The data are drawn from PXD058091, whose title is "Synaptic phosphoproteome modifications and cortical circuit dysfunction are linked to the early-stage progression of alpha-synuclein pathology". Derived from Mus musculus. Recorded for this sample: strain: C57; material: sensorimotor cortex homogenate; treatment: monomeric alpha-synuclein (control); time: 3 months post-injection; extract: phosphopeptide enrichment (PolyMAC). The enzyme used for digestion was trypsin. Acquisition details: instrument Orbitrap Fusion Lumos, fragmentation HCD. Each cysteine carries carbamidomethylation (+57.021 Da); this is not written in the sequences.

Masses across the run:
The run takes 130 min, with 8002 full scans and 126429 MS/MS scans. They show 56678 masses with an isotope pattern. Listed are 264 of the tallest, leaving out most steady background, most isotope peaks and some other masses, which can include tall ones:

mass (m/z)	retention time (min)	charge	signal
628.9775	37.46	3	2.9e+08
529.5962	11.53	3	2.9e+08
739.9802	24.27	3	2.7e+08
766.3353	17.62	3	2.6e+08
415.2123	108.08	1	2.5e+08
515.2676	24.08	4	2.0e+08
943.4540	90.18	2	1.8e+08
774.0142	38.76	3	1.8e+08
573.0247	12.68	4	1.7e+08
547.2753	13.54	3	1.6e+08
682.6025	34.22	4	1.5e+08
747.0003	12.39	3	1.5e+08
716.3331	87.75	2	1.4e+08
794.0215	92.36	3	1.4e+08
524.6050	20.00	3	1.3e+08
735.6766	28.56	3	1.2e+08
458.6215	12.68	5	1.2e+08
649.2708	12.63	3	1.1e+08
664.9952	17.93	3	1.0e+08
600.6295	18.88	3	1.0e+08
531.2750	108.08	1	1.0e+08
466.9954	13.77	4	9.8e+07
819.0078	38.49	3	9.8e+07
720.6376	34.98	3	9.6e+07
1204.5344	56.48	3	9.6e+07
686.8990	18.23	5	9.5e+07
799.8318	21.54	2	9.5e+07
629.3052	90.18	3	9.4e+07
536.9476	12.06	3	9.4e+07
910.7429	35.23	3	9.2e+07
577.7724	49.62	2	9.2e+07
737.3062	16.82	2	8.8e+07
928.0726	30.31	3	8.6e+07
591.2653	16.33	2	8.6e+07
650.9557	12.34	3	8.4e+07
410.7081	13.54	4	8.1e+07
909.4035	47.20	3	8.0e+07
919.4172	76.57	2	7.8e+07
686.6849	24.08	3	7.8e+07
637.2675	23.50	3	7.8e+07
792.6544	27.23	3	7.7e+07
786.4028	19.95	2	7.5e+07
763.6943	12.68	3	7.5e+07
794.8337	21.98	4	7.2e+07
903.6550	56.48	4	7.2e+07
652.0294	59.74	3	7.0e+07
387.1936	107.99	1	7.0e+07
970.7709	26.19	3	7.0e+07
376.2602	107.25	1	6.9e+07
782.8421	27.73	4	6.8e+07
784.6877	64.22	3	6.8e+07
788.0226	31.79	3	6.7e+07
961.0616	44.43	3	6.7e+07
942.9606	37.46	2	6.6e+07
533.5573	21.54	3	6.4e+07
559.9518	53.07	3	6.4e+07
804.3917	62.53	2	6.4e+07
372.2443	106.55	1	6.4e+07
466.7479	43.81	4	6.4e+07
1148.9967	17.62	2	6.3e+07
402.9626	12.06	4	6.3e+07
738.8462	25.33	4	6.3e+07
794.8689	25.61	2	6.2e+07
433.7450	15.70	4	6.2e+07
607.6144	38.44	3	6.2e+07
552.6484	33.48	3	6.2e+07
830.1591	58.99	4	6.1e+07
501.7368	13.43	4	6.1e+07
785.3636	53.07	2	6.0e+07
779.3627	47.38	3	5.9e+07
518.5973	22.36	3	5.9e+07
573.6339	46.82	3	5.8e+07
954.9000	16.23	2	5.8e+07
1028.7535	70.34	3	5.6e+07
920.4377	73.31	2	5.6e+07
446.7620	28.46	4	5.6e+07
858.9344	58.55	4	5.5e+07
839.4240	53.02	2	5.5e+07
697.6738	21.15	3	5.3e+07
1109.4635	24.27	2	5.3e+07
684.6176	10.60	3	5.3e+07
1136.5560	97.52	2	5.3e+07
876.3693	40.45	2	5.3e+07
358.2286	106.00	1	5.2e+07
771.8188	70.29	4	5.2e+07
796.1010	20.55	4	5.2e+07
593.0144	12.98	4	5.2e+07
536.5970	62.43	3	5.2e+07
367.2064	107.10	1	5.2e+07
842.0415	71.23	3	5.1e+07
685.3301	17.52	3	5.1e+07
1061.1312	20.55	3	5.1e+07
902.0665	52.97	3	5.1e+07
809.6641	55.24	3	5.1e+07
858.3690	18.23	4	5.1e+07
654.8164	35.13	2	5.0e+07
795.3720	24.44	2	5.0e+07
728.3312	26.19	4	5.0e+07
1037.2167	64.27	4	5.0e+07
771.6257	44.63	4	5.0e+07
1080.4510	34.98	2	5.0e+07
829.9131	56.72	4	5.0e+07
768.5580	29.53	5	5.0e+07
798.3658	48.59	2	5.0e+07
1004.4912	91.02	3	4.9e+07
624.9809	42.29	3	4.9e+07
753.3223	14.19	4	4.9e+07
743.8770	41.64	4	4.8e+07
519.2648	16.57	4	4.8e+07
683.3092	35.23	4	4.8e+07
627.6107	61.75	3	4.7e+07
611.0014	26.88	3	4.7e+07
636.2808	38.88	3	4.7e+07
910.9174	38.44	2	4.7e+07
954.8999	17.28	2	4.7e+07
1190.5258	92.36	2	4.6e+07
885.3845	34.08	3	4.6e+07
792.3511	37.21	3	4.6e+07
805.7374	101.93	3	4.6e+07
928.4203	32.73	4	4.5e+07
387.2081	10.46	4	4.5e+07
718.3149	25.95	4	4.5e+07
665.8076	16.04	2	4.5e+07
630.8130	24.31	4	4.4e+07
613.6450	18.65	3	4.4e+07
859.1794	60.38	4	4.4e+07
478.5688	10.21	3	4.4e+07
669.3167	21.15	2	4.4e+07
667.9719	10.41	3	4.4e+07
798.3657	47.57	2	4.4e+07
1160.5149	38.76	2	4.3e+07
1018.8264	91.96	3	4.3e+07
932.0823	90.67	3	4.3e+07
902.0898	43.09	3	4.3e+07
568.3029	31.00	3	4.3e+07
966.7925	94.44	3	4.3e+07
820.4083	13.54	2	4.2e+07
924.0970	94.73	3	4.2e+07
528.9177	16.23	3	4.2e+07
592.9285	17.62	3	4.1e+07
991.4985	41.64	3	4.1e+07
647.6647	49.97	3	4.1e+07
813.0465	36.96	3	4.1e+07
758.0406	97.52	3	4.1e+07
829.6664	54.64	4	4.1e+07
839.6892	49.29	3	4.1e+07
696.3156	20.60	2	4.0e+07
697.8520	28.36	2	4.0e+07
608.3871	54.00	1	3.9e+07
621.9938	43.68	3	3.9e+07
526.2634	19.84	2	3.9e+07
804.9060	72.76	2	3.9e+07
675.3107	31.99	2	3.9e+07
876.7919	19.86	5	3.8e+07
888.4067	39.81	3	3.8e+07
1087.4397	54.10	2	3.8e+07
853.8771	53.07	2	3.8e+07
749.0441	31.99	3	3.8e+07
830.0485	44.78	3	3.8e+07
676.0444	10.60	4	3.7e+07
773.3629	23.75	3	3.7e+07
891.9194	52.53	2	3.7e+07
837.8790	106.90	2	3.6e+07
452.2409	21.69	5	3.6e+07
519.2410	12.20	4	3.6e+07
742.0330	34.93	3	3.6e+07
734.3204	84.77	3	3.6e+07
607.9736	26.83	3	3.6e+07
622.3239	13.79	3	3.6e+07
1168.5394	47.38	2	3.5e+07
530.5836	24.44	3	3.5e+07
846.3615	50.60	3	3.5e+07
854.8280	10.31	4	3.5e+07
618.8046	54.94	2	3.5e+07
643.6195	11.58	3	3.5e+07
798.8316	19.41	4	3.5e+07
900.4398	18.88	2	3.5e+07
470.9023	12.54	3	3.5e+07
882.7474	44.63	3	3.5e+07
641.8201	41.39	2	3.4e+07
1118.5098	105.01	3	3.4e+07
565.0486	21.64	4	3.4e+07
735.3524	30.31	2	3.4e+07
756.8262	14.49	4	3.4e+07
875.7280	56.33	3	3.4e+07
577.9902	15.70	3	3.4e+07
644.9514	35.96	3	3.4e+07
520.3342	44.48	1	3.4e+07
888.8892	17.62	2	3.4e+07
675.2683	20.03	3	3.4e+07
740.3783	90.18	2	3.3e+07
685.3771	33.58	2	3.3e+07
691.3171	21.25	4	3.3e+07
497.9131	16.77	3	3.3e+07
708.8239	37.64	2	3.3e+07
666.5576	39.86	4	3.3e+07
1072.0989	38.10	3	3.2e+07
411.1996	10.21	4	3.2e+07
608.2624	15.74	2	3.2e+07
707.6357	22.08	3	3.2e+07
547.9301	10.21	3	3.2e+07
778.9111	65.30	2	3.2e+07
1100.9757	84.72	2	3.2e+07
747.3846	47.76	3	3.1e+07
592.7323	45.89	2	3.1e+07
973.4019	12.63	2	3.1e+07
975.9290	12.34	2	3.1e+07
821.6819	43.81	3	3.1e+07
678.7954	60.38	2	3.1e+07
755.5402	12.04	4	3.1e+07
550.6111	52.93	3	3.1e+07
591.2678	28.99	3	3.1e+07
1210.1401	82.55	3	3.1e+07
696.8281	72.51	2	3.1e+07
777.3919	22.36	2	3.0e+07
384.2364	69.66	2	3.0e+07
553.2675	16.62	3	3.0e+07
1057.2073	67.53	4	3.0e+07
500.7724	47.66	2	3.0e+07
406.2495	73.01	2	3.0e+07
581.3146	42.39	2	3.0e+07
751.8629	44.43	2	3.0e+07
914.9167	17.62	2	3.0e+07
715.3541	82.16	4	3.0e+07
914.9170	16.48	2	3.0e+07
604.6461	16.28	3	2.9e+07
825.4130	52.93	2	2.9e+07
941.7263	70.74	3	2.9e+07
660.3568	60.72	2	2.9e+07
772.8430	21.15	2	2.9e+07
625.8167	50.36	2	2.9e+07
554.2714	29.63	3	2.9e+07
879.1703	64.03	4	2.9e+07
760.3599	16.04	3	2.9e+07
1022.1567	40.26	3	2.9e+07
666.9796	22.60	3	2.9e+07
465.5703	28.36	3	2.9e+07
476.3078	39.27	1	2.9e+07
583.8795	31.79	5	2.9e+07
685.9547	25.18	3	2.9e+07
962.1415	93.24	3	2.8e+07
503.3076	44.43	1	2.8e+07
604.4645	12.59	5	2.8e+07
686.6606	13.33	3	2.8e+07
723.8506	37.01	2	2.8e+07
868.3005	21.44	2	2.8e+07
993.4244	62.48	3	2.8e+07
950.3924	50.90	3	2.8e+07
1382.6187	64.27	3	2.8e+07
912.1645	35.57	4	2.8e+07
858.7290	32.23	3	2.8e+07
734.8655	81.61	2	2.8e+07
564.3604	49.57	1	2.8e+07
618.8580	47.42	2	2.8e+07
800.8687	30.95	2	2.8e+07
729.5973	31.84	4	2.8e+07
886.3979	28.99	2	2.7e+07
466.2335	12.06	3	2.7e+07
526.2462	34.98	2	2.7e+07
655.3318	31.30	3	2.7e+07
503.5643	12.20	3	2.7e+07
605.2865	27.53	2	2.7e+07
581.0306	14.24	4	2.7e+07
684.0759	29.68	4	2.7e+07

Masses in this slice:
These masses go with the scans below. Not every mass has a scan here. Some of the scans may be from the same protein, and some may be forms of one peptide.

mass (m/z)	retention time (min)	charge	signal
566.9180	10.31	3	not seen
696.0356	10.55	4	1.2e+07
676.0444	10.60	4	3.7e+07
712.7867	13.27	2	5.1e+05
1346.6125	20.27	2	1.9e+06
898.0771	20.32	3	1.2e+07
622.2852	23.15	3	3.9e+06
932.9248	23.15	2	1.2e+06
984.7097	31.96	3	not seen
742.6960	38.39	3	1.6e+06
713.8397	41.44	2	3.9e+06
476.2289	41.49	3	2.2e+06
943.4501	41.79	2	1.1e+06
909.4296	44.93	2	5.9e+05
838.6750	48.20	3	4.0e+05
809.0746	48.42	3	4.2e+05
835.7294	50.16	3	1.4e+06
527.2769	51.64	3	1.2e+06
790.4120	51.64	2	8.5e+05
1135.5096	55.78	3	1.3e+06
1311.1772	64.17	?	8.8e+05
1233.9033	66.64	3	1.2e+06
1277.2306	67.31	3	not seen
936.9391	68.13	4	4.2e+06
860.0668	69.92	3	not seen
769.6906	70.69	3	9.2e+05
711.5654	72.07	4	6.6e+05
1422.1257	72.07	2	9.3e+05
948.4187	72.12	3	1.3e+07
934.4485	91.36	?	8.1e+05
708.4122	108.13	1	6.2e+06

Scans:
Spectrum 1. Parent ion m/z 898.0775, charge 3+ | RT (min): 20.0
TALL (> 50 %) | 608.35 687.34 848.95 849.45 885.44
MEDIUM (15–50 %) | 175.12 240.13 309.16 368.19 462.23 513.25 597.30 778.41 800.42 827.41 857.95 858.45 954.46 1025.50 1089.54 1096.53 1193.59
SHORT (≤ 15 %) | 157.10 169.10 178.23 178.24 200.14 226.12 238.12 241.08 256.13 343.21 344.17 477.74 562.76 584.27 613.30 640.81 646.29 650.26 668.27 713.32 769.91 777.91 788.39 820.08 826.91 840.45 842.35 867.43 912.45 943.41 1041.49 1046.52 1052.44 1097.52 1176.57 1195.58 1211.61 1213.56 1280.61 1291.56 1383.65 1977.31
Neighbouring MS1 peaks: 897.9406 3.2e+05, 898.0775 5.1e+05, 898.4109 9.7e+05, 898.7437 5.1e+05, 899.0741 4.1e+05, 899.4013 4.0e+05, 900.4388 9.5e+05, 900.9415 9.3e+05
Proposed peptides: {"AKPAAQSEEETATSPAAS[Phospho]PTPQSAER": "99%"}
Annotated peaks:
- y1, 175.12
- y4, 462.23
- y6, 687.34
- y6^2, 344.17
- y7, 788.39
- y8, 885.44
- y9, 1052.44
- y12, 1291.56
- y12^2, 646.29
- b2, 200.14
- b9, 912.45
- b10, 1041.49
- b12, 1213.56
- y8-H2O, 867.43
- y9-H3PO4, 954.46
- y9-H3PO4^2, 477.74
- y10-H3PO4, 1025.50
- y10-H3PO4^2, 513.25
- y11-H3PO4, 1096.53
- y12-H3PO4, 1193.59
- y12-H3PO4^2, 597.30
- y13-H3PO4^2, 640.81
- b14-H2O, 1383.65
- PA internal, 169.10
- PQ internal, 226.12
- SPA-H2O internal, 238.12
- PAA internal, 240.13
- SPA internal, 256.13
- PAAQ internal, 368.19
- PAAQSE internal, 584.27

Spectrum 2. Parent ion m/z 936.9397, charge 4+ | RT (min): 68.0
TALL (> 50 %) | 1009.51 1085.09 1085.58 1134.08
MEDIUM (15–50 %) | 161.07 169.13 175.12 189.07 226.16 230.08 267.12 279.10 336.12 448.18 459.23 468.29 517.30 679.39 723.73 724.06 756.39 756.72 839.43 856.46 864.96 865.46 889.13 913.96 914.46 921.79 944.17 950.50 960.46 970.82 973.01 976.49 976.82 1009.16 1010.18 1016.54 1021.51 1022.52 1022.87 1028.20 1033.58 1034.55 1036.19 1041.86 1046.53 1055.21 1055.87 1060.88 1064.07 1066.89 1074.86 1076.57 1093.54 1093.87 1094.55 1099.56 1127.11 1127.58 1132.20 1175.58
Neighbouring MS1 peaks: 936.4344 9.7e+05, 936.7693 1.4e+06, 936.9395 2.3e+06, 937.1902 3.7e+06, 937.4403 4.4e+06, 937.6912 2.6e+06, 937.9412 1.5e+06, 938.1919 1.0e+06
Proposed peptides: {"GMYDGPVFDLTTT[Phospho]PKGGTPAGSTRGS[Phospho]PTRPNPPVR": "40%", "GMYDGPVFDLT[Phospho]TTPKGGTPAGSTRGS[Phospho]PTRPNPPVR": "15%", "GMYDGPVFDLTTT[Phospho]PKGGTPAGS[Phospho]TRGSPTRPNPPVR": "10%", "GMYDGPVFDLTT[Phospho]TPKGGTPAGSTRGS[Phospho]PTRPNPPVR": "5%"}
Annotated peaks, assuming the first:
- y1, 175.12
- y4, 468.29
- y6, 679.39
- y9^2, 517.30
- y17^2, 913.96
- y20^2, 1021.51
- y22^2, 1134.08
- y22^3, 756.39
- y26^3, 921.79
- y28^3, 1009.16
- y31^3, 1093.54
- b2, 189.07
- y17-H3PO4^2, 864.96
- y22-H3PO4^2, 1085.09
- y23-H3PO4^2, 1175.58
- a2, 161.07
- YDG internal, 336.12
- PVFD internal, 459.23
- y22^3+i, 756.72
- y17-H3PO4^2+i, 865.46
- y17^2+i, 914.46
- y28^3+i, 1009.51
- y22-H3PO4^2+i, 1085.58
- y31^3+i, 1093.87

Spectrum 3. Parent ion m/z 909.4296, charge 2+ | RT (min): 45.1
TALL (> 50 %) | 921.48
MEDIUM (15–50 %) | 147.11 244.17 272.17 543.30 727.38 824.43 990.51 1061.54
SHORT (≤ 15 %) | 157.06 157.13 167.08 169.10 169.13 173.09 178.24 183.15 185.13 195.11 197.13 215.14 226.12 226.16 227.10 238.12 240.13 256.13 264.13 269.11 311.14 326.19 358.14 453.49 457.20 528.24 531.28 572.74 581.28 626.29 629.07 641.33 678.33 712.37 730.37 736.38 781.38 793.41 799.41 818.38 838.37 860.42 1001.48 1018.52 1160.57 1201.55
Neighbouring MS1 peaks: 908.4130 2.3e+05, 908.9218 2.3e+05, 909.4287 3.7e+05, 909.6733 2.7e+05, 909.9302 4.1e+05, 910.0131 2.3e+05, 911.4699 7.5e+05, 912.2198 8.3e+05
Proposed peptides: {"ALSSGGSVAS[Phospho]PPPSPAMPK": "99%"}
Annotated peaks:
- y1, 147.11
- y2, 244.17
- y5, 543.30
- y7, 727.38
- y8, 824.43
- y9, 921.48
- b2, 185.13
- b9, 730.37
- y2-H2O, 226.16
- y10-H3PO4, 990.51
- y11-H3PO4, 1061.54
- y11-H3PO4^2, 531.28
- b8-H2O, 641.33
- b9-H2O, 712.37
- a2, 157.13
- PA internal, 169.10
- PP internal, 195.11
- SPA-H2O internal, 238.12
- SPA internal, 256.13

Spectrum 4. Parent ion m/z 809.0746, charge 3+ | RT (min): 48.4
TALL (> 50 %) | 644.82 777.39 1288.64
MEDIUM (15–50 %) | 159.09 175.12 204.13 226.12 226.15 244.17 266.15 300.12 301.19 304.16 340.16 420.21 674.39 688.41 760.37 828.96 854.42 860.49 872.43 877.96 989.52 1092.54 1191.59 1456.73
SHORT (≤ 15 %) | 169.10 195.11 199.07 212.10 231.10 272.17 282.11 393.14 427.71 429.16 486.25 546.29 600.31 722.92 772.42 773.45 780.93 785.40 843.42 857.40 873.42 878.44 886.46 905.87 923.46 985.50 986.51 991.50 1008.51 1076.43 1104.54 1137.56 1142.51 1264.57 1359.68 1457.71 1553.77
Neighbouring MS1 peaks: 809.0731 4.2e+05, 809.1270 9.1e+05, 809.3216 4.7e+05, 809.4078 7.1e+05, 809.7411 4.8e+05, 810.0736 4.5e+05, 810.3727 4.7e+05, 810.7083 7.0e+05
Proposed peptides: {"IPNQFQGSPPAPSDESVKIEER": "99%"}
Annotated peaks:
- y1, 175.12
- y2, 304.16
- y4, 546.29
- y5, 674.39
- y6, 773.45
- y7, 860.49
- y8, 989.52
- y9, 1104.54
- y10, 1191.59
- y11, 1288.64
- y11^2, 644.82
- y12, 1359.68
- y13, 1456.73
- y14, 1553.77
- y14^2, 777.39
- b5, 600.31
- b7, 785.40
- b8, 872.43
- b11, 1137.56
- y8-H2O^2, 486.25
- b8-H2O, 854.42
- PA internal, 169.10
- PP internal, 195.11
- PN internal, 212.10
- PPA internal, 266.15
- PSD-H2O internal, 282.11
- PSD internal, 300.12
- PNQ internal, 340.16
- PSDE internal, 429.16

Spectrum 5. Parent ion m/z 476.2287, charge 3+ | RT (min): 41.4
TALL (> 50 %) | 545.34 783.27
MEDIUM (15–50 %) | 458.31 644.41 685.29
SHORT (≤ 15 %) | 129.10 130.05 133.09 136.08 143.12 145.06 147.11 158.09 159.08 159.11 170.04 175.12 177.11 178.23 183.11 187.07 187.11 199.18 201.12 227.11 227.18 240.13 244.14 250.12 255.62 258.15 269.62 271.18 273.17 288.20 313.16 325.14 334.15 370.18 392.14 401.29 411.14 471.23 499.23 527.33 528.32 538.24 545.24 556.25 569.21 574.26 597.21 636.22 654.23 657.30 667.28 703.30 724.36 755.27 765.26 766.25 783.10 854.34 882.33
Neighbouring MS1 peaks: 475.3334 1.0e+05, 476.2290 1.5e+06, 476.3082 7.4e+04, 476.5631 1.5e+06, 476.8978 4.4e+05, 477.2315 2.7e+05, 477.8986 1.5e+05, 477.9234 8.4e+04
Proposed peptides: {"SRS[Phospho]GEGEVSGLLR": "98%"}
Annotated peaks:
- y1, 175.12
- y2, 288.20
- y3, 401.29
- y4, 458.31
- y5, 545.34
- y5^2, 273.17
- y6, 644.41
- b2, 244.14
- b3, 411.14
- b5, 597.21
- b6, 654.23
- b7, 783.27
- b7^2, 392.14
- b8, 882.33
- y1-NH3, 158.09
- y2-NH3, 271.18
- y5-H2O, 527.33
- b2-NH3, 227.11
- b3-H3PO4, 313.16
- b4-H3PO4, 370.18
- b5-H3PO4, 499.23
- b5-H3PO4^2, 250.12
- b6-H3PO4, 556.25
- b6-H2O, 636.22
- b7-H3PO4, 685.29
- b7-H2O, 765.26
- a5, 569.21
- a7, 755.27
- a8, 854.34
- SG internal, 145.06
- GE-CO internal, 159.08
- VS-CO internal, 159.11
- GE internal, 187.07
- VS internal, 187.11
- LL-CO internal, 199.18
- LL internal, 227.18
- SGL-H2O internal, 240.13
- SGL internal, 258.15

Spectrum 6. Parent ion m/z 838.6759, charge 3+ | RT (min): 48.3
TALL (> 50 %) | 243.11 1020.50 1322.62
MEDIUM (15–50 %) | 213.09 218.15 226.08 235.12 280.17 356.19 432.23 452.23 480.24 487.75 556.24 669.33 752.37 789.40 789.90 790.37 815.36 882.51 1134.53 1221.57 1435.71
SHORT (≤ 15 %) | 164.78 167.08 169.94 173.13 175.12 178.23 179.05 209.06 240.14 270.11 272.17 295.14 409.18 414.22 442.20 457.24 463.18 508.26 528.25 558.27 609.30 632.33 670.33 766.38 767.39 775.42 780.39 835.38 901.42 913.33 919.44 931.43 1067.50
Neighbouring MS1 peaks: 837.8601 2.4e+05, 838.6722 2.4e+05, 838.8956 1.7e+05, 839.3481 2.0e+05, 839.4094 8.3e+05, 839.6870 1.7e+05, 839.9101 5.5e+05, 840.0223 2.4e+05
Proposed peptides: {"DGVHFLPHASSSAQS[Phospho]PCGS[Phospho]PGMK": "75%", "DGVHFLPHASSS[Phospho]AQSPCGS[Phospho]PGMK": "10%"}
Annotated peaks, assuming the first:
- y4, 432.23
- y8, 913.33
- b4, 409.18
- b5, 556.24
- b6, 669.33
- b7, 766.38
- b8^2, 452.23
- b9^2, 487.75
- y4-H2O, 414.22
- y6-H3PO4, 558.27
- y8-H3PO4, 815.36
- b12-H2O^2, 609.30
- b15-H3PO4^2, 752.37
- a5, 528.25

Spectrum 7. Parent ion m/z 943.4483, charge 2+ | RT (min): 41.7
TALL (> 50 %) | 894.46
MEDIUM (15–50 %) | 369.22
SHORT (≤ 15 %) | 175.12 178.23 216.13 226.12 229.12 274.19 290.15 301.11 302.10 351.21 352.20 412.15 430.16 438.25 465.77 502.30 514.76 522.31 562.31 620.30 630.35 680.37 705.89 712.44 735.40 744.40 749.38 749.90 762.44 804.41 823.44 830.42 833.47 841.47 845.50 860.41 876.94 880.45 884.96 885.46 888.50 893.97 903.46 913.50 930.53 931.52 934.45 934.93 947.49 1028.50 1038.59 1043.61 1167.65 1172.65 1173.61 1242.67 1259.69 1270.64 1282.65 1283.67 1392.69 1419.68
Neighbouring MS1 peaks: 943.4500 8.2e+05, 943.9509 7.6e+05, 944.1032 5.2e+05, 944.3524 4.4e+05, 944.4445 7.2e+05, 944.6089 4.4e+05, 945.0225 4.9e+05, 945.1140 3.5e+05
Proposed peptides: {"GAGDEVSELPAPARS[Phospho]PPR": "99%"}
Annotated peaks:
- y1, 175.12
- y3, 369.22
- y7, 860.41
- y9, 1028.50
- y9^2, 514.76
- y11, 1270.64
- b4, 301.11
- b5, 430.16
- y3-H2O, 351.21
- y3-NH3, 352.20
- y4-H3PO4, 438.25
- y7-H3PO4, 762.44
- y8-H3PO4, 833.47
- y9-H3PO4, 930.53
- y9-H3PO4^2, 465.77
- y10-H3PO4, 1043.61
- y10-H3PO4^2, 522.31
- y11-H3PO4, 1172.65
- y12-H3PO4, 1259.69
- y12-H3PO4^2, 630.35
- y14-H3PO4^2, 744.40
- y16-H3PO4^2, 830.42
- b5-H2O, 412.15
- b15-H3PO4, 1419.68
- prec-H3PO4^2, 894.46
- prec-H2O^2, 934.45
- prec-NH3^2, 934.93
- EV internal, 229.12
- GDE internal, 302.10

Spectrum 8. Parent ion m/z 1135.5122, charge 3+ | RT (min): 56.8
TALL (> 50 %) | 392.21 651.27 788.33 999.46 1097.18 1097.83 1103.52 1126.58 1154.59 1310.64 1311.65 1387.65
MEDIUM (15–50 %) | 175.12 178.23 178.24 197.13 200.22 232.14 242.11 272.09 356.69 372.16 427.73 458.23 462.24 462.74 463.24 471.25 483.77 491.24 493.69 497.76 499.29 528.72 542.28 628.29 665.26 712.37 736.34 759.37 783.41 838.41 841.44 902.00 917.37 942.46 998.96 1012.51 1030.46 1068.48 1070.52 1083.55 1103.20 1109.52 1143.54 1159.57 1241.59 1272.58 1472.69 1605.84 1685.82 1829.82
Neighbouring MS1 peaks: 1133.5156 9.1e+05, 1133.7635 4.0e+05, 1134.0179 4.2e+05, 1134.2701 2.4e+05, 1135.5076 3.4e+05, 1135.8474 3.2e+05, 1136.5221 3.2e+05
Proposed peptides: {"RPAASSAAAASAAASS[Phospho]PAGGGGEAQELLEHCGVCR": "90%", "RPAASSAAAASAAAS[Phospho]SPAGGGGEAQELLEHCGVCR": "10%"}
Annotated peaks, assuming the first:
- y1, 175.12
- y4, 491.24
- y5, 651.27
- y6, 788.33
- y7, 917.37
- y8, 1030.46
- y9, 1143.54
- y10, 1272.58
- y12^2, 736.34
- y19^2, 998.96
- b8, 712.37
- b8^2, 356.69
- b9, 783.41
- b9^2, 392.21
- b10^2, 427.73
- b11^2, 471.25
- b12, 1012.51
- b13, 1083.55
- b13^2, 542.28
- b14, 1154.59
- y10-NH3^2, 628.29
- b11-H2O^2, 462.24
- b12-H2O^2, 497.76
- b16-H3PO4, 1310.64
- b16-H3PO4+i, 1311.65

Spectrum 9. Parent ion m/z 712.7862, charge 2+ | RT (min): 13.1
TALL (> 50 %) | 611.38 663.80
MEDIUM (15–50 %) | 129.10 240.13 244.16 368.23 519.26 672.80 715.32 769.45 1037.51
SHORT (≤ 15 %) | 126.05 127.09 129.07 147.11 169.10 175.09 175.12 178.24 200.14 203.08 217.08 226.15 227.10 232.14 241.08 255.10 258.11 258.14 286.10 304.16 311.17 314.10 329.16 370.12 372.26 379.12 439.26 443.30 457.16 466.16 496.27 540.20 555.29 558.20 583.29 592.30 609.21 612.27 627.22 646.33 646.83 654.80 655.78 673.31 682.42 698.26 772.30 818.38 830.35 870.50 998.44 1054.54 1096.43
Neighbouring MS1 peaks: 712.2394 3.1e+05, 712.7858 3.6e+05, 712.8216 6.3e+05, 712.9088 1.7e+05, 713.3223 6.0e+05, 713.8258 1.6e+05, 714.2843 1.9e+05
Proposed peptides: {"RGDS[Phospho]VDCPPEGR": "99%"}
Annotated peaks:
- y1, 175.12
- y2, 232.14
- y5, 555.29
- y6, 715.32
- y7, 830.35
- y9, 1096.43
- b3, 329.16
- y9-H3PO4, 998.44
- y9-NH3^2, 540.20
- b6-H3PO4, 612.27
- b7-H3PO4, 772.30
- prec-H3PO4^2, 663.80

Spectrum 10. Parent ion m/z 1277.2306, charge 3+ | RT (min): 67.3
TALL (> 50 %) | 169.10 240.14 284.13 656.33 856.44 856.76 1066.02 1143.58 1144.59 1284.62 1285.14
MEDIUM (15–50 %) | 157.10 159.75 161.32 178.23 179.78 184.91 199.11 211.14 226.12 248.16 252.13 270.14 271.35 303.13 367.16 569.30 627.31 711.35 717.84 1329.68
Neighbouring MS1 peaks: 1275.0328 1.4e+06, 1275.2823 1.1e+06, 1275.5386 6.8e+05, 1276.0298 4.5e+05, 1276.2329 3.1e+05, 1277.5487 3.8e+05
Proposed peptides: {"S[Phospho]PVQEASSATDTDTNSQEDPADTASVSSLSLSTGYTK selected as M+2": "30%", "SPVQEAS[Phospho]SATDTDTNSQEDPADTASVSSLSLSTGYTK selected as M+2": "5%", "SPVQEASS[Phospho]ATDTDTNSQEDPADTASVSSLSLSTGYTK selected as M+2": "5%"}
Annotated peaks, assuming the first:
- y2, 248.16
- y5, 569.30
- y6, 656.33
- y8, 856.44
- y11, 1143.58
- y13, 1329.68
- DPA internal, 284.13
- y11+i, 1144.59

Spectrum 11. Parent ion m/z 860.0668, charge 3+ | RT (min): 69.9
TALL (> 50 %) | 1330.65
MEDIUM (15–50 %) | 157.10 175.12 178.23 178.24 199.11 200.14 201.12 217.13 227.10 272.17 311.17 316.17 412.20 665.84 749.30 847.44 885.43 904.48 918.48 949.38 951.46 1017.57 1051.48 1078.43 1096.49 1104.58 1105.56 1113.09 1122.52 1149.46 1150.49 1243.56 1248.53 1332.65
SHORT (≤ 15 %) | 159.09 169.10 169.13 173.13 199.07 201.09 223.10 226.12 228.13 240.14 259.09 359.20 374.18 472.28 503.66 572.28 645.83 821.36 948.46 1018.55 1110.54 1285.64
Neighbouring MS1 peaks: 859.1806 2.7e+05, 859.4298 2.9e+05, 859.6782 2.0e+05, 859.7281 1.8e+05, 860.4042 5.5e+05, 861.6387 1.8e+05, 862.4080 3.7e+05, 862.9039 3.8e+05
Proposed peptides: {"DRAS[Phospho]PAAAEEAVPEWASCLKSPR": "99%"}
Annotated peaks:
- y1, 175.12
- y2, 272.17
- y3, 359.20
- y7, 847.44
- y8, 918.48
- y9, 1104.58
- y11, 1330.65
- y11^2, 665.84
- b7, 749.30
- b9, 949.38
- b10, 1078.43
- b11, 1149.46
- b12, 1248.53
- b4-H3PO4, 412.20
- b11-H3PO4, 1051.48
- PAA internal, 240.14
- PAAA internal, 311.17
- imm W, 159.09

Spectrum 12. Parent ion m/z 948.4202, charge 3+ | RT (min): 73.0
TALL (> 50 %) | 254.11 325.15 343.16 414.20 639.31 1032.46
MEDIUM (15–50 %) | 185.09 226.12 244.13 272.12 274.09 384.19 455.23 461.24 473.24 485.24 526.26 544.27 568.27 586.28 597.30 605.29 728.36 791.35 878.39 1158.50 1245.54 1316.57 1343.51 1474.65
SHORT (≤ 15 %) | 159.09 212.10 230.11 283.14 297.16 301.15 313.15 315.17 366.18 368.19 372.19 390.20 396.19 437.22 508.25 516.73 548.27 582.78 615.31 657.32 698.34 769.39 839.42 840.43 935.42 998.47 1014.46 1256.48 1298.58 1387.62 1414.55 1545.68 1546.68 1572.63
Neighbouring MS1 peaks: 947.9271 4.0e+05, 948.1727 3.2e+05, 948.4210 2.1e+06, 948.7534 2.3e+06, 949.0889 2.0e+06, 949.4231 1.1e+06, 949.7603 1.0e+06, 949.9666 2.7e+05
Proposed peptides: {"[Acetyl]-AASAAATAAASAATAASAASGS[Phospho]PGSGEGSAGGEK": "99%"}
Annotated peaks:
- y4, 390.20
- y5, 461.24
- y6, 548.27
- y7, 605.29
- y9, 791.35
- y10, 878.39
- y12, 1032.46
- y12^2, 516.73
- y14, 1256.48
- y15, 1343.51
- y16, 1414.55
- y18, 1572.63
- b2, 185.09
- b3, 272.12
- b4, 343.16
- b5, 414.20
- b6, 485.24
- b7, 586.28
- b8, 657.32
- b9, 728.36
- y3-H2O, 315.17
- y4-H2O, 372.19
- y12-H2O, 1014.46
- y14-H3PO4, 1158.50
- y15-H3PO4, 1245.54
- y16-H3PO4, 1316.57
- y17-H3PO4, 1387.62
- y18-H3PO4, 1474.65
- y19-H3PO4, 1545.68
- b3-H2O, 254.11
- b4-H2O, 325.15
- b5-H2O, 396.19
- b7-H2O, 568.27
- b8-H2O, 639.31
- a3, 244.13
- ASA-H2O internal, 212.10
- ASA internal, 230.11
- ASAA internal, 301.15
- y19-H3PO4+i, 1546.68

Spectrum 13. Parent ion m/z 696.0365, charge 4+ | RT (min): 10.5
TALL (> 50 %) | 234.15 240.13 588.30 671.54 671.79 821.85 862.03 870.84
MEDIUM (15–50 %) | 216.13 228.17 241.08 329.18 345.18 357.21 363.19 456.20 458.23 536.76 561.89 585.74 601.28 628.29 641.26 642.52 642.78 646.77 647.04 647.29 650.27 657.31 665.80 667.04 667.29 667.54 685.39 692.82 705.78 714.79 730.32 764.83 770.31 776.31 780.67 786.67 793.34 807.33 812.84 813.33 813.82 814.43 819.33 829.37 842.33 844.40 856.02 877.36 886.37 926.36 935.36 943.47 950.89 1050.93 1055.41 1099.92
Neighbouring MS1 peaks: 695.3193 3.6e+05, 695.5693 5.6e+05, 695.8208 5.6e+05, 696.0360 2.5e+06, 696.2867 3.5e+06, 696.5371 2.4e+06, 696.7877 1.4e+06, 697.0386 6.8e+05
Proposed peptides: {"PAAPCAAGS[Phospho]GPADTEM[Oxidation]EEVFDHGSPGK": "30%"}
Annotated peaks:
- y8, 844.40
- y9, 943.47
- y10^2, 536.76
- y11^2, 601.28
- b3, 240.13
- y12-H2O^2, 665.80
- y13-H2O^2, 730.32
- y18-H2O^2, 950.89
- prec-H3PO4^4, 671.54
- prec-H3PO4^4+i, 671.79

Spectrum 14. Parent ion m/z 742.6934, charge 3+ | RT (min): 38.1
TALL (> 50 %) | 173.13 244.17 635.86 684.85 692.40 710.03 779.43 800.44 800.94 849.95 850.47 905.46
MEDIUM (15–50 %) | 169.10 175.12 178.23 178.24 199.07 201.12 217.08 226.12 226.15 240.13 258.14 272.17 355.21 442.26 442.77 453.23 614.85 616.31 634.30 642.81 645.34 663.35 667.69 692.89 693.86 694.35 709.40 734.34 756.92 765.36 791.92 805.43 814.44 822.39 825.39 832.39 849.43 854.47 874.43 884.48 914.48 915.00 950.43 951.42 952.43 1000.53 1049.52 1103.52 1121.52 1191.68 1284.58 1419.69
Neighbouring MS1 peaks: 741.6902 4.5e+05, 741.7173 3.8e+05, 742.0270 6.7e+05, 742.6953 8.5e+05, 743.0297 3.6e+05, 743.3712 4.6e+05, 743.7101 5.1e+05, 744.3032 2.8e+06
Against scan 7, the neutral mass is about 340.18 Da heavier. Shared peaks include scan 7's y1. Moved by the same mass, divided by the ion's charge: that scan's y3 to 709.40 (y6 here), y9^2 to 684.85 (y12^2 here).
Proposed peptides: {"GAGDEVSELPAPARS[Phospho]PPRSPR": "95%"}
Annotated peaks:
- y1, 175.12
- y2, 272.17
- y6, 709.40
- y6^2, 355.21
- y12^2, 684.85
- y15^2, 849.43
- y19^2, 1049.52
- y12-H3PO4^2, 635.86
- y13-H3PO4^2, 692.40
- y14-H3PO4^2, 756.92
- y15-H3PO4^2, 800.44
- y19-H3PO4^2, 1000.53
- b15-H3PO4, 1419.69
- prec-H3PO4^3, 710.03
- APA internal, 240.13
- y15-H3PO4^2+i, 800.94

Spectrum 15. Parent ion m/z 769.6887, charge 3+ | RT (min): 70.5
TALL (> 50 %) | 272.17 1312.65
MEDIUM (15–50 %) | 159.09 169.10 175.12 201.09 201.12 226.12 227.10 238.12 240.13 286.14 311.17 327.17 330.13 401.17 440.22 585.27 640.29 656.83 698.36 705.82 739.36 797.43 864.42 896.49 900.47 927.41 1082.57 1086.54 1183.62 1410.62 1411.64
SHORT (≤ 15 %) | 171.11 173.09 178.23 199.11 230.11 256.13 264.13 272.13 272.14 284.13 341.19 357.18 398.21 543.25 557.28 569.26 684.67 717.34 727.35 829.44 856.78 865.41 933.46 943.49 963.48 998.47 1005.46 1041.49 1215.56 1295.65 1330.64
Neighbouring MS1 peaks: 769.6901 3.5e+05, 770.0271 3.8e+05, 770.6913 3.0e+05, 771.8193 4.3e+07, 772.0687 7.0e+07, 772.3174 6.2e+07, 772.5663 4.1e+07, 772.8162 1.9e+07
Proposed peptides: {"ASPAAAEEAVPEWASCLKS[Phospho]PR": "98%"}
Annotated peaks:
- y1, 175.12
- y2, 272.17
- y7, 927.41
- y11, 1410.62
- y11^2, 705.82
- b3, 256.13
- b4, 327.17
- b5, 398.21
- y3-H3PO4, 341.19
- y7-H3PO4, 829.44
- y8-H3PO4, 900.47
- y11-H3PO4, 1312.65
- y11-H3PO4^2, 656.83
- b3-H2O, 238.12
- PAA internal, 240.13
- AAE internal, 272.13
- PAAA internal, 311.17
- AEE internal, 330.13
- AAEE internal, 401.17
- PAAAE internal, 440.22
- PAAAEE internal, 569.26
- imm W, 159.09
Likely interfering peptide: DLGATWVVLGHSER/2 at m/z 770.40, with b3 286.14, b4 357.18, y5 585.27, y6 698.36, y7 797.43, y8 896.49, y9 1082.57, y10 1183.62

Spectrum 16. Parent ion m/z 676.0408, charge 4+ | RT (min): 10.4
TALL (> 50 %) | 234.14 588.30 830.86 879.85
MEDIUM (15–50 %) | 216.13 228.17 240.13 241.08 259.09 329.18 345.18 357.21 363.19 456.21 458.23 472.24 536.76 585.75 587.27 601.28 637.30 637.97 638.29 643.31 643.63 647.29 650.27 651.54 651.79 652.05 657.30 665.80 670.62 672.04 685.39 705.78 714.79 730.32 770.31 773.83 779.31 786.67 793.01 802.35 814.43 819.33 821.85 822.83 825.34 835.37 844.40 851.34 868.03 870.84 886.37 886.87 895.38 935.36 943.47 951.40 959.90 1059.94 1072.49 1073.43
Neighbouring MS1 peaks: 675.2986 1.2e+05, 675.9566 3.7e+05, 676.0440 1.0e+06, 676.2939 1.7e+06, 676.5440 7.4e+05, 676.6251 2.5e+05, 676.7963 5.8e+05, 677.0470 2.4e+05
Proposed peptides: {"PAAPCAAGSGPADTEM[Oxidation]EEVFDHGSPGK": "35%"}
Annotated peaks:
- y8, 844.40
- y9, 943.47
- y9^2, 472.24
- y10, 1072.49
- y10^2, 536.76
- y11^2, 601.28
- y18^2, 959.90
- b3, 240.13
- y12-H2O^2, 665.80
- y13-H2O^2, 730.32
- y18-NH3^2, 951.40

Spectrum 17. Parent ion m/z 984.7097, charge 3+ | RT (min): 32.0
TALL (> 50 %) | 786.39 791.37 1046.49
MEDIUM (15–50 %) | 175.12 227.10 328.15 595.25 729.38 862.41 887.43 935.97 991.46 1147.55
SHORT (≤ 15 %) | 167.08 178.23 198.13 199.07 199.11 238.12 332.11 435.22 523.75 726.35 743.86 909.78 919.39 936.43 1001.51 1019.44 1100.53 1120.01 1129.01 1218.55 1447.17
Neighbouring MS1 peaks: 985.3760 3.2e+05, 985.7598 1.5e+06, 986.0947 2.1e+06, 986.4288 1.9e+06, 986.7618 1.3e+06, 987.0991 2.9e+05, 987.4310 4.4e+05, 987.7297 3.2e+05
Proposed peptides: {"DTDDQES[Phospho]QHES[Phospho]EQDFSKGPCPTVR": "35%", "DT[Phospho]DDQES[Phospho]QHESEQDFSKGPCPTVR": "10%", "DT[Phospho]DDQESQHES[Phospho]EQDFSKGPCPTVR": "10%"}
Annotated peaks, assuming the first:
- y1, 175.12
- y6, 729.38
- y7, 786.39
- y9, 1001.51
- b3, 332.11
- b2-H2O, 199.07

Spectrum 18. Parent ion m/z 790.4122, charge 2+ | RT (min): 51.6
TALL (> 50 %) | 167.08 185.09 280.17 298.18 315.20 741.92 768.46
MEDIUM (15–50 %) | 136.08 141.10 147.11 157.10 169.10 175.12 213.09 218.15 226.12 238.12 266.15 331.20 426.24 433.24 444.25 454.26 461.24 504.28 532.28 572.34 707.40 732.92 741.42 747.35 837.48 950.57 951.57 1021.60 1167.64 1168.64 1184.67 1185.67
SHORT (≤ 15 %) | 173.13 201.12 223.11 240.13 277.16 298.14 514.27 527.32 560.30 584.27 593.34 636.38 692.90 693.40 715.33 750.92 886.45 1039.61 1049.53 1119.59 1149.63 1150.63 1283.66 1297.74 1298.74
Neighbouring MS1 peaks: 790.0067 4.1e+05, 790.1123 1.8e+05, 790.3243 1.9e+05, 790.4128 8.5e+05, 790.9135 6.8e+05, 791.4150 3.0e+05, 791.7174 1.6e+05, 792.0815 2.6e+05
Proposed peptides: {"PSLYALS[Phospho]PVKEPAK": "99%"}
Annotated peaks:
- y1, 147.11
- y2, 218.15
- y3, 315.20
- y4, 444.25
- y5, 572.34
- y7, 768.46
- y10, 1119.59
- y10^2, 560.30
- b2, 185.09
- b3, 298.18
- b4, 461.24
- b5, 532.28
- y2-NH3, 201.12
- y4-H2O, 426.24
- y8-H3PO4, 837.48
- y9-H3PO4, 950.57
- y10-H3PO4, 1021.60
- y11-H3PO4, 1184.67
- y12-H3PO4, 1297.74
- y13-H3PO4^2, 692.90
- b2-H2O, 167.08
- b3-H2O, 280.17
- b5-H2O, 514.27
- b11-H3PO4, 1167.64
- a2, 157.10
- a4, 433.24
- a5, 504.28
- prec-H3PO4^2, 741.42
- PA-CO internal, 141.10
- PA internal, 169.10
- LY internal, 277.16
- EPA internal, 298.14
- PVKE internal, 454.26
- imm Y, 136.08
- y13-H3PO4^2+i, 693.40
- b11-H3PO4+i, 1168.64
- y11-H3PO4+i, 1185.67
- y12-H3PO4+i, 1298.74

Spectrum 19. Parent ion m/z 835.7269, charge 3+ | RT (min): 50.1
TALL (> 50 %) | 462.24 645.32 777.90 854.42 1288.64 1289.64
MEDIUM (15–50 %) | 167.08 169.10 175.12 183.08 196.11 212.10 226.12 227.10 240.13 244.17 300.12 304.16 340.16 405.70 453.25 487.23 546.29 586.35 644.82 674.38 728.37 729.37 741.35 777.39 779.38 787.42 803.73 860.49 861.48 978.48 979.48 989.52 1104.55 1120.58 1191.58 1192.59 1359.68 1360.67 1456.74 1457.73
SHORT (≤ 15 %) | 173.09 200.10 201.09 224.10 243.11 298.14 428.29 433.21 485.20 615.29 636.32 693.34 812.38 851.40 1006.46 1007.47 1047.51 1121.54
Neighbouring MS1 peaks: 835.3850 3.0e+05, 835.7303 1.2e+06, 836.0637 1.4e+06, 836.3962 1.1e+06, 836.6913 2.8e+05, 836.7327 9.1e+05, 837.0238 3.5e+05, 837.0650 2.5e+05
Relative to scan 4, this peptide measures about 79.96 Da heavier. Shared peaks include that scan's y8, y9, y10, y11, y11^2, y12, y13 and y14^2.
Proposed peptides: {"IPNQFQGS[Phospho]PPAPSDESVKIEER": "99%"}
Annotated peaks:
- y1, 175.12
- y2, 304.16
- y3, 433.21
- y4, 546.29
- y5, 674.38
- y7, 860.49
- y8, 989.52
- y9, 1104.55
- y10, 1191.58
- y11, 1288.64
- y11^2, 644.82
- y12, 1359.68
- y13, 1456.74
- y14^2, 777.39
- b4, 453.25
- b6, 728.37
- y11-NH3^2, 636.32
- b8-H3PO4, 854.42
- PSD internal, 300.12
- PNQ internal, 340.16
- SVKI internal, 428.29
- PNQFQ internal, 615.29
- y10+i, 1192.59
- y11+i, 1289.64
- y13+i, 1457.73

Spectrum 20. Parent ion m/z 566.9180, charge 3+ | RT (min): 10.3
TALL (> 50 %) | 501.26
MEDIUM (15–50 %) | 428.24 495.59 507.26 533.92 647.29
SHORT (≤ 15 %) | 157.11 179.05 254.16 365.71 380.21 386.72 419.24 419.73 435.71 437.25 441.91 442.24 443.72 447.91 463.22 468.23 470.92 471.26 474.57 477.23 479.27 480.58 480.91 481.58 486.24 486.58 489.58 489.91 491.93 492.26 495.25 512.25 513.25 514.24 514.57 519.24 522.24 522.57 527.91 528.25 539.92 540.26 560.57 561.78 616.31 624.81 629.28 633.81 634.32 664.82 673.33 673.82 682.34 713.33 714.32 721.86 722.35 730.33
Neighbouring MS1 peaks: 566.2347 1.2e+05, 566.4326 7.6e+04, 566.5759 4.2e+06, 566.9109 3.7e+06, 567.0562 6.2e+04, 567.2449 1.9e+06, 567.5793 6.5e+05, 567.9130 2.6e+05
Proposed peptides: {"ASPPEDS[Phospho]PRRALS[Phospho]R": "55%", "AS[Phospho]PPEDSPRRALS[Phospho]R": "25%", "AS[Phospho]PPEDS[Phospho]PRRALSR": "10%"}
Annotated peaks, assuming the first:
- y5, 682.34
- y6^2, 419.73
- y1-H2O, 157.11
- y10-H3PO4^2, 624.81
- y11-H3PO4^2, 673.33
- y12-H3PO4^2, 721.86

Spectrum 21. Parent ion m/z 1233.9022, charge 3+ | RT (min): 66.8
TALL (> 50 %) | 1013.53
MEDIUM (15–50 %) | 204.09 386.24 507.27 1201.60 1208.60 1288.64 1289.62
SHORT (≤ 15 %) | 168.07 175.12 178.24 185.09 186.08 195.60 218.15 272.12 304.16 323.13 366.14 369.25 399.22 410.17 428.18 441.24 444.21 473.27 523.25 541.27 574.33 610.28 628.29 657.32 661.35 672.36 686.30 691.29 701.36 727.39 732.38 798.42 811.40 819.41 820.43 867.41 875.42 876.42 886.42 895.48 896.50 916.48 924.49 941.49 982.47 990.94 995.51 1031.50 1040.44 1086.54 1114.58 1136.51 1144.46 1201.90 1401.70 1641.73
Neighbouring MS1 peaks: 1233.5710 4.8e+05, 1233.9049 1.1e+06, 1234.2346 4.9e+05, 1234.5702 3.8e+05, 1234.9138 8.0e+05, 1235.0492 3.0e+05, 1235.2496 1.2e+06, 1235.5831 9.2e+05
Proposed peptides: {"VGIVEPSSATSGDS[Phospho]DDAAPSSSSILSSTPPSASTSPAAK selected as M+1": "20%", "VGIVEPSSATS[Phospho]GDSDDAAPSSSSILSSTPPSASTSPAAK selected as M+1": "20%", "VGIVEPSSATSGDSDDAAPSSS[Phospho]SILSSTPPSASTSPAAK selected as M+1": "10%", "VGIVEPSSATSGDSDDAAPSSSS[Phospho]ILSSTPPSASTSPAAK selected as M+1": "10%"}
Annotated peaks, assuming the first:
- y2, 218.15
- y4, 386.24
- y5, 473.27
- y6, 574.33
- y7, 661.35
- y8, 732.38
- y9, 819.41
- y10, 916.48
- y11, 1013.53
- y11^2, 507.27
- y12, 1114.58
- y13, 1201.60
- y14, 1288.64
- y15, 1401.70
- y15^2, 701.36
- b4, 369.25
- b10, 941.49
- y11-H2O, 995.51
- b18-H3PO4, 1641.73
- PS internal, 185.09
- PSS internal, 272.12
- GIVE internal, 399.22
- PSSAT internal, 444.21

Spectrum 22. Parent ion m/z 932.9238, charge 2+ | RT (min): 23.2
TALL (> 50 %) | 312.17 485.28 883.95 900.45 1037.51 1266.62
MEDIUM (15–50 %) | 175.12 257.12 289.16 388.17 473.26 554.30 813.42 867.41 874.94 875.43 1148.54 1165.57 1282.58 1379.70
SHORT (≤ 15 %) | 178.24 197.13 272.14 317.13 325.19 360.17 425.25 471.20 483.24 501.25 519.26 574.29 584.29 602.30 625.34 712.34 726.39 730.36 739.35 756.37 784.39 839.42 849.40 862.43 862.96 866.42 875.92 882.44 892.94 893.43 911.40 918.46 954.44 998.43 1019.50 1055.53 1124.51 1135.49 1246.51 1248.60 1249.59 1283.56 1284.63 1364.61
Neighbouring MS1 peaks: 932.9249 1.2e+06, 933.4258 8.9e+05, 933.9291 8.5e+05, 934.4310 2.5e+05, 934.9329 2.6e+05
Proposed peptides: {"AGAGMITQHSSTAS[Phospho]PVNR": "99%"}
Annotated peaks:
- y1, 175.12
- y2, 289.16
- y4, 485.28
- y8, 911.40
- y9, 998.43
- y10, 1135.49
- y13^2, 739.35
- b4, 257.12
- b5, 388.17
- b6, 501.25
- b7, 602.30
- b8, 730.36
- b9, 867.41
- b10, 954.44
- y2-NH3, 272.14
- y5-H3PO4, 554.30
- y6-H3PO4, 625.34
- y7-H3PO4, 726.39
- y8-H3PO4, 813.42
- y9-H3PO4, 900.45
- y10-H3PO4, 1037.51
- y10-H3PO4^2, 519.26
- y11-H3PO4, 1165.57
- y12-H3PO4, 1266.62
- y13-H3PO4, 1379.70
- y15-H3PO4^2, 784.39
- b6-H2O, 483.24
- b7-H2O, 584.29
- b8-H2O, 712.34
- b9-H2O, 849.40
- b14-H3PO4, 1282.58
- a5, 360.17
- a6, 473.26
- a9, 839.42
- PV internal, 197.13
- GAGM internal, 317.13

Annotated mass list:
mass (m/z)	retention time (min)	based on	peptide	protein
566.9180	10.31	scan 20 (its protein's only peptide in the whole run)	ASPPEDS[Phospho]PRRALS[Phospho]R (site uncertain)	UPF0450 protein C17orf58 homolog (Q08AU9) (rests on one peptide)
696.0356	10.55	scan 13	PAAPCAAGS[Phospho]GPADTEM[Oxidation]EEVFDHGSPGK (only a guess)	Smarca5, if the peptide is right
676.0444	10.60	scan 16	PAAPCAAGSGPADTEM[Oxidation]EEVFDHGSPGK (only a guess)	Smarca5, if the peptide is right
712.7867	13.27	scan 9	RGDS[Phospho]VDCPPEGR	Cbarp
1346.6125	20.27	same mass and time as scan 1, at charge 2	AKPAAQSEEETATSPAAS[Phospho]PTPQSAER	Eif3b
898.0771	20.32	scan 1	AKPAAQSEEETATSPAAS[Phospho]PTPQSAER	Eif3b
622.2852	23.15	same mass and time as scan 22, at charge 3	AGAGMITQHSSTAS[Phospho]PVNR	Sltm
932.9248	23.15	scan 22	AGAGMITQHSSTAS[Phospho]PVNR	Sltm
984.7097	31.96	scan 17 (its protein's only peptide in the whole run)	DTDDQES[Phospho]QHES[Phospho]EQDFSKGPCPTVR (only a guess)	Kcnv1, if the peptide is right (rests on one peptide)
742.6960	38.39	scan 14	GAGDEVSELPAPARS[Phospho]PPRSPR	Cbarp
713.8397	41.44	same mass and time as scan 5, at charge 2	SRS[Phospho]GEGEVSGLLR	Trim28
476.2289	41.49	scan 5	SRS[Phospho]GEGEVSGLLR	Trim28
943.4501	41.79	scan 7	GAGDEVSELPAPARS[Phospho]PPR	Cbarp
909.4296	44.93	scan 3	ALSSGGSVAS[Phospho]PPPSPAMPK	Gigyf1
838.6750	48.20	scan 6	DGVHFLPHASSSAQS[Phospho]PCGS[Phospho]PGMK (uncertain)	Ccdc88a, if the peptide is right
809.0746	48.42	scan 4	IPNQFQGSPPAPSDESVKIEER	Hebp1
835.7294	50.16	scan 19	IPNQFQGS[Phospho]PPAPSDESVKIEER	Hebp1
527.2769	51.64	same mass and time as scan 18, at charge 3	PSLYALS[Phospho]PVKEPAK	Synpo
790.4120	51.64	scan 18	PSLYALS[Phospho]PVKEPAK	Synpo
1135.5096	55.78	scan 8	RPAASSAAAASAAASS[Phospho]PAGGGGEAQELLEHCGVCR (site uncertain)	Trim28
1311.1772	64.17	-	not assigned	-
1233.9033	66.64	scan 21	VGIVEPSSATSGDS[Phospho]DDAAPSSSSILSSTPPSASTSPAAK selected as M+1 (only a guess)	Pacs2, if the peptide is right
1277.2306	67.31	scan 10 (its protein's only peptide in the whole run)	S[Phospho]PVQEASSATDTDTNSQEDPADTASVSSLSLSTGYTK selected as M+2 (only a guess)	Fam91a1, if the peptide is right (rests on one peptide)
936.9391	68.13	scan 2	GMYDGPVFDLTTT[Phospho]PKGGTPAGSTRGS[Phospho]PTRPNPPVR (only a guess)	Dpysl3, if the peptide is right
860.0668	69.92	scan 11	DRAS[Phospho]PAAAEEAVPEWASCLKSPR	Synpo
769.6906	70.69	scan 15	ASPAAAEEAVPEWASCLKS[Phospho]PR	Synpo
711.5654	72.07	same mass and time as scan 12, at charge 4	[Acetyl]-AASAAATAAASAATAASAASGS[Phospho]PGSGEGSAGGEK	Trim28
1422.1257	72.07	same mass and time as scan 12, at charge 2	[Acetyl]-AASAAATAAASAATAASAASGS[Phospho]PGSGEGSAGGEK	Trim28
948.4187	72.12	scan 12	[Acetyl]-AASAAATAAASAATAASAASGS[Phospho]PGSGEGSAGGEK	Trim28
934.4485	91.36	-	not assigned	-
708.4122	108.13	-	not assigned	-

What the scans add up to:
- Scans 5, 8 and 12: 3 peptides of Transcription intermediary factor 1-beta (Trim28, Q62318). These scans cover residues 2-70 and 471-483 of its 834 residues.
- Scans 7, 9 and 14: 3 peptides of Voltage-dependent calcium channel beta subunit-associated regulatory protein (Cbarp, Q66L44). These scans cover residues 506-526 and 607-618 of its 698 residues.
- Scans 11, 15 and 18: 3 peptides of Synaptopodin (Synpo, Q8CC35). These scans cover residues 669-691 and 799-812 of its 929 residues.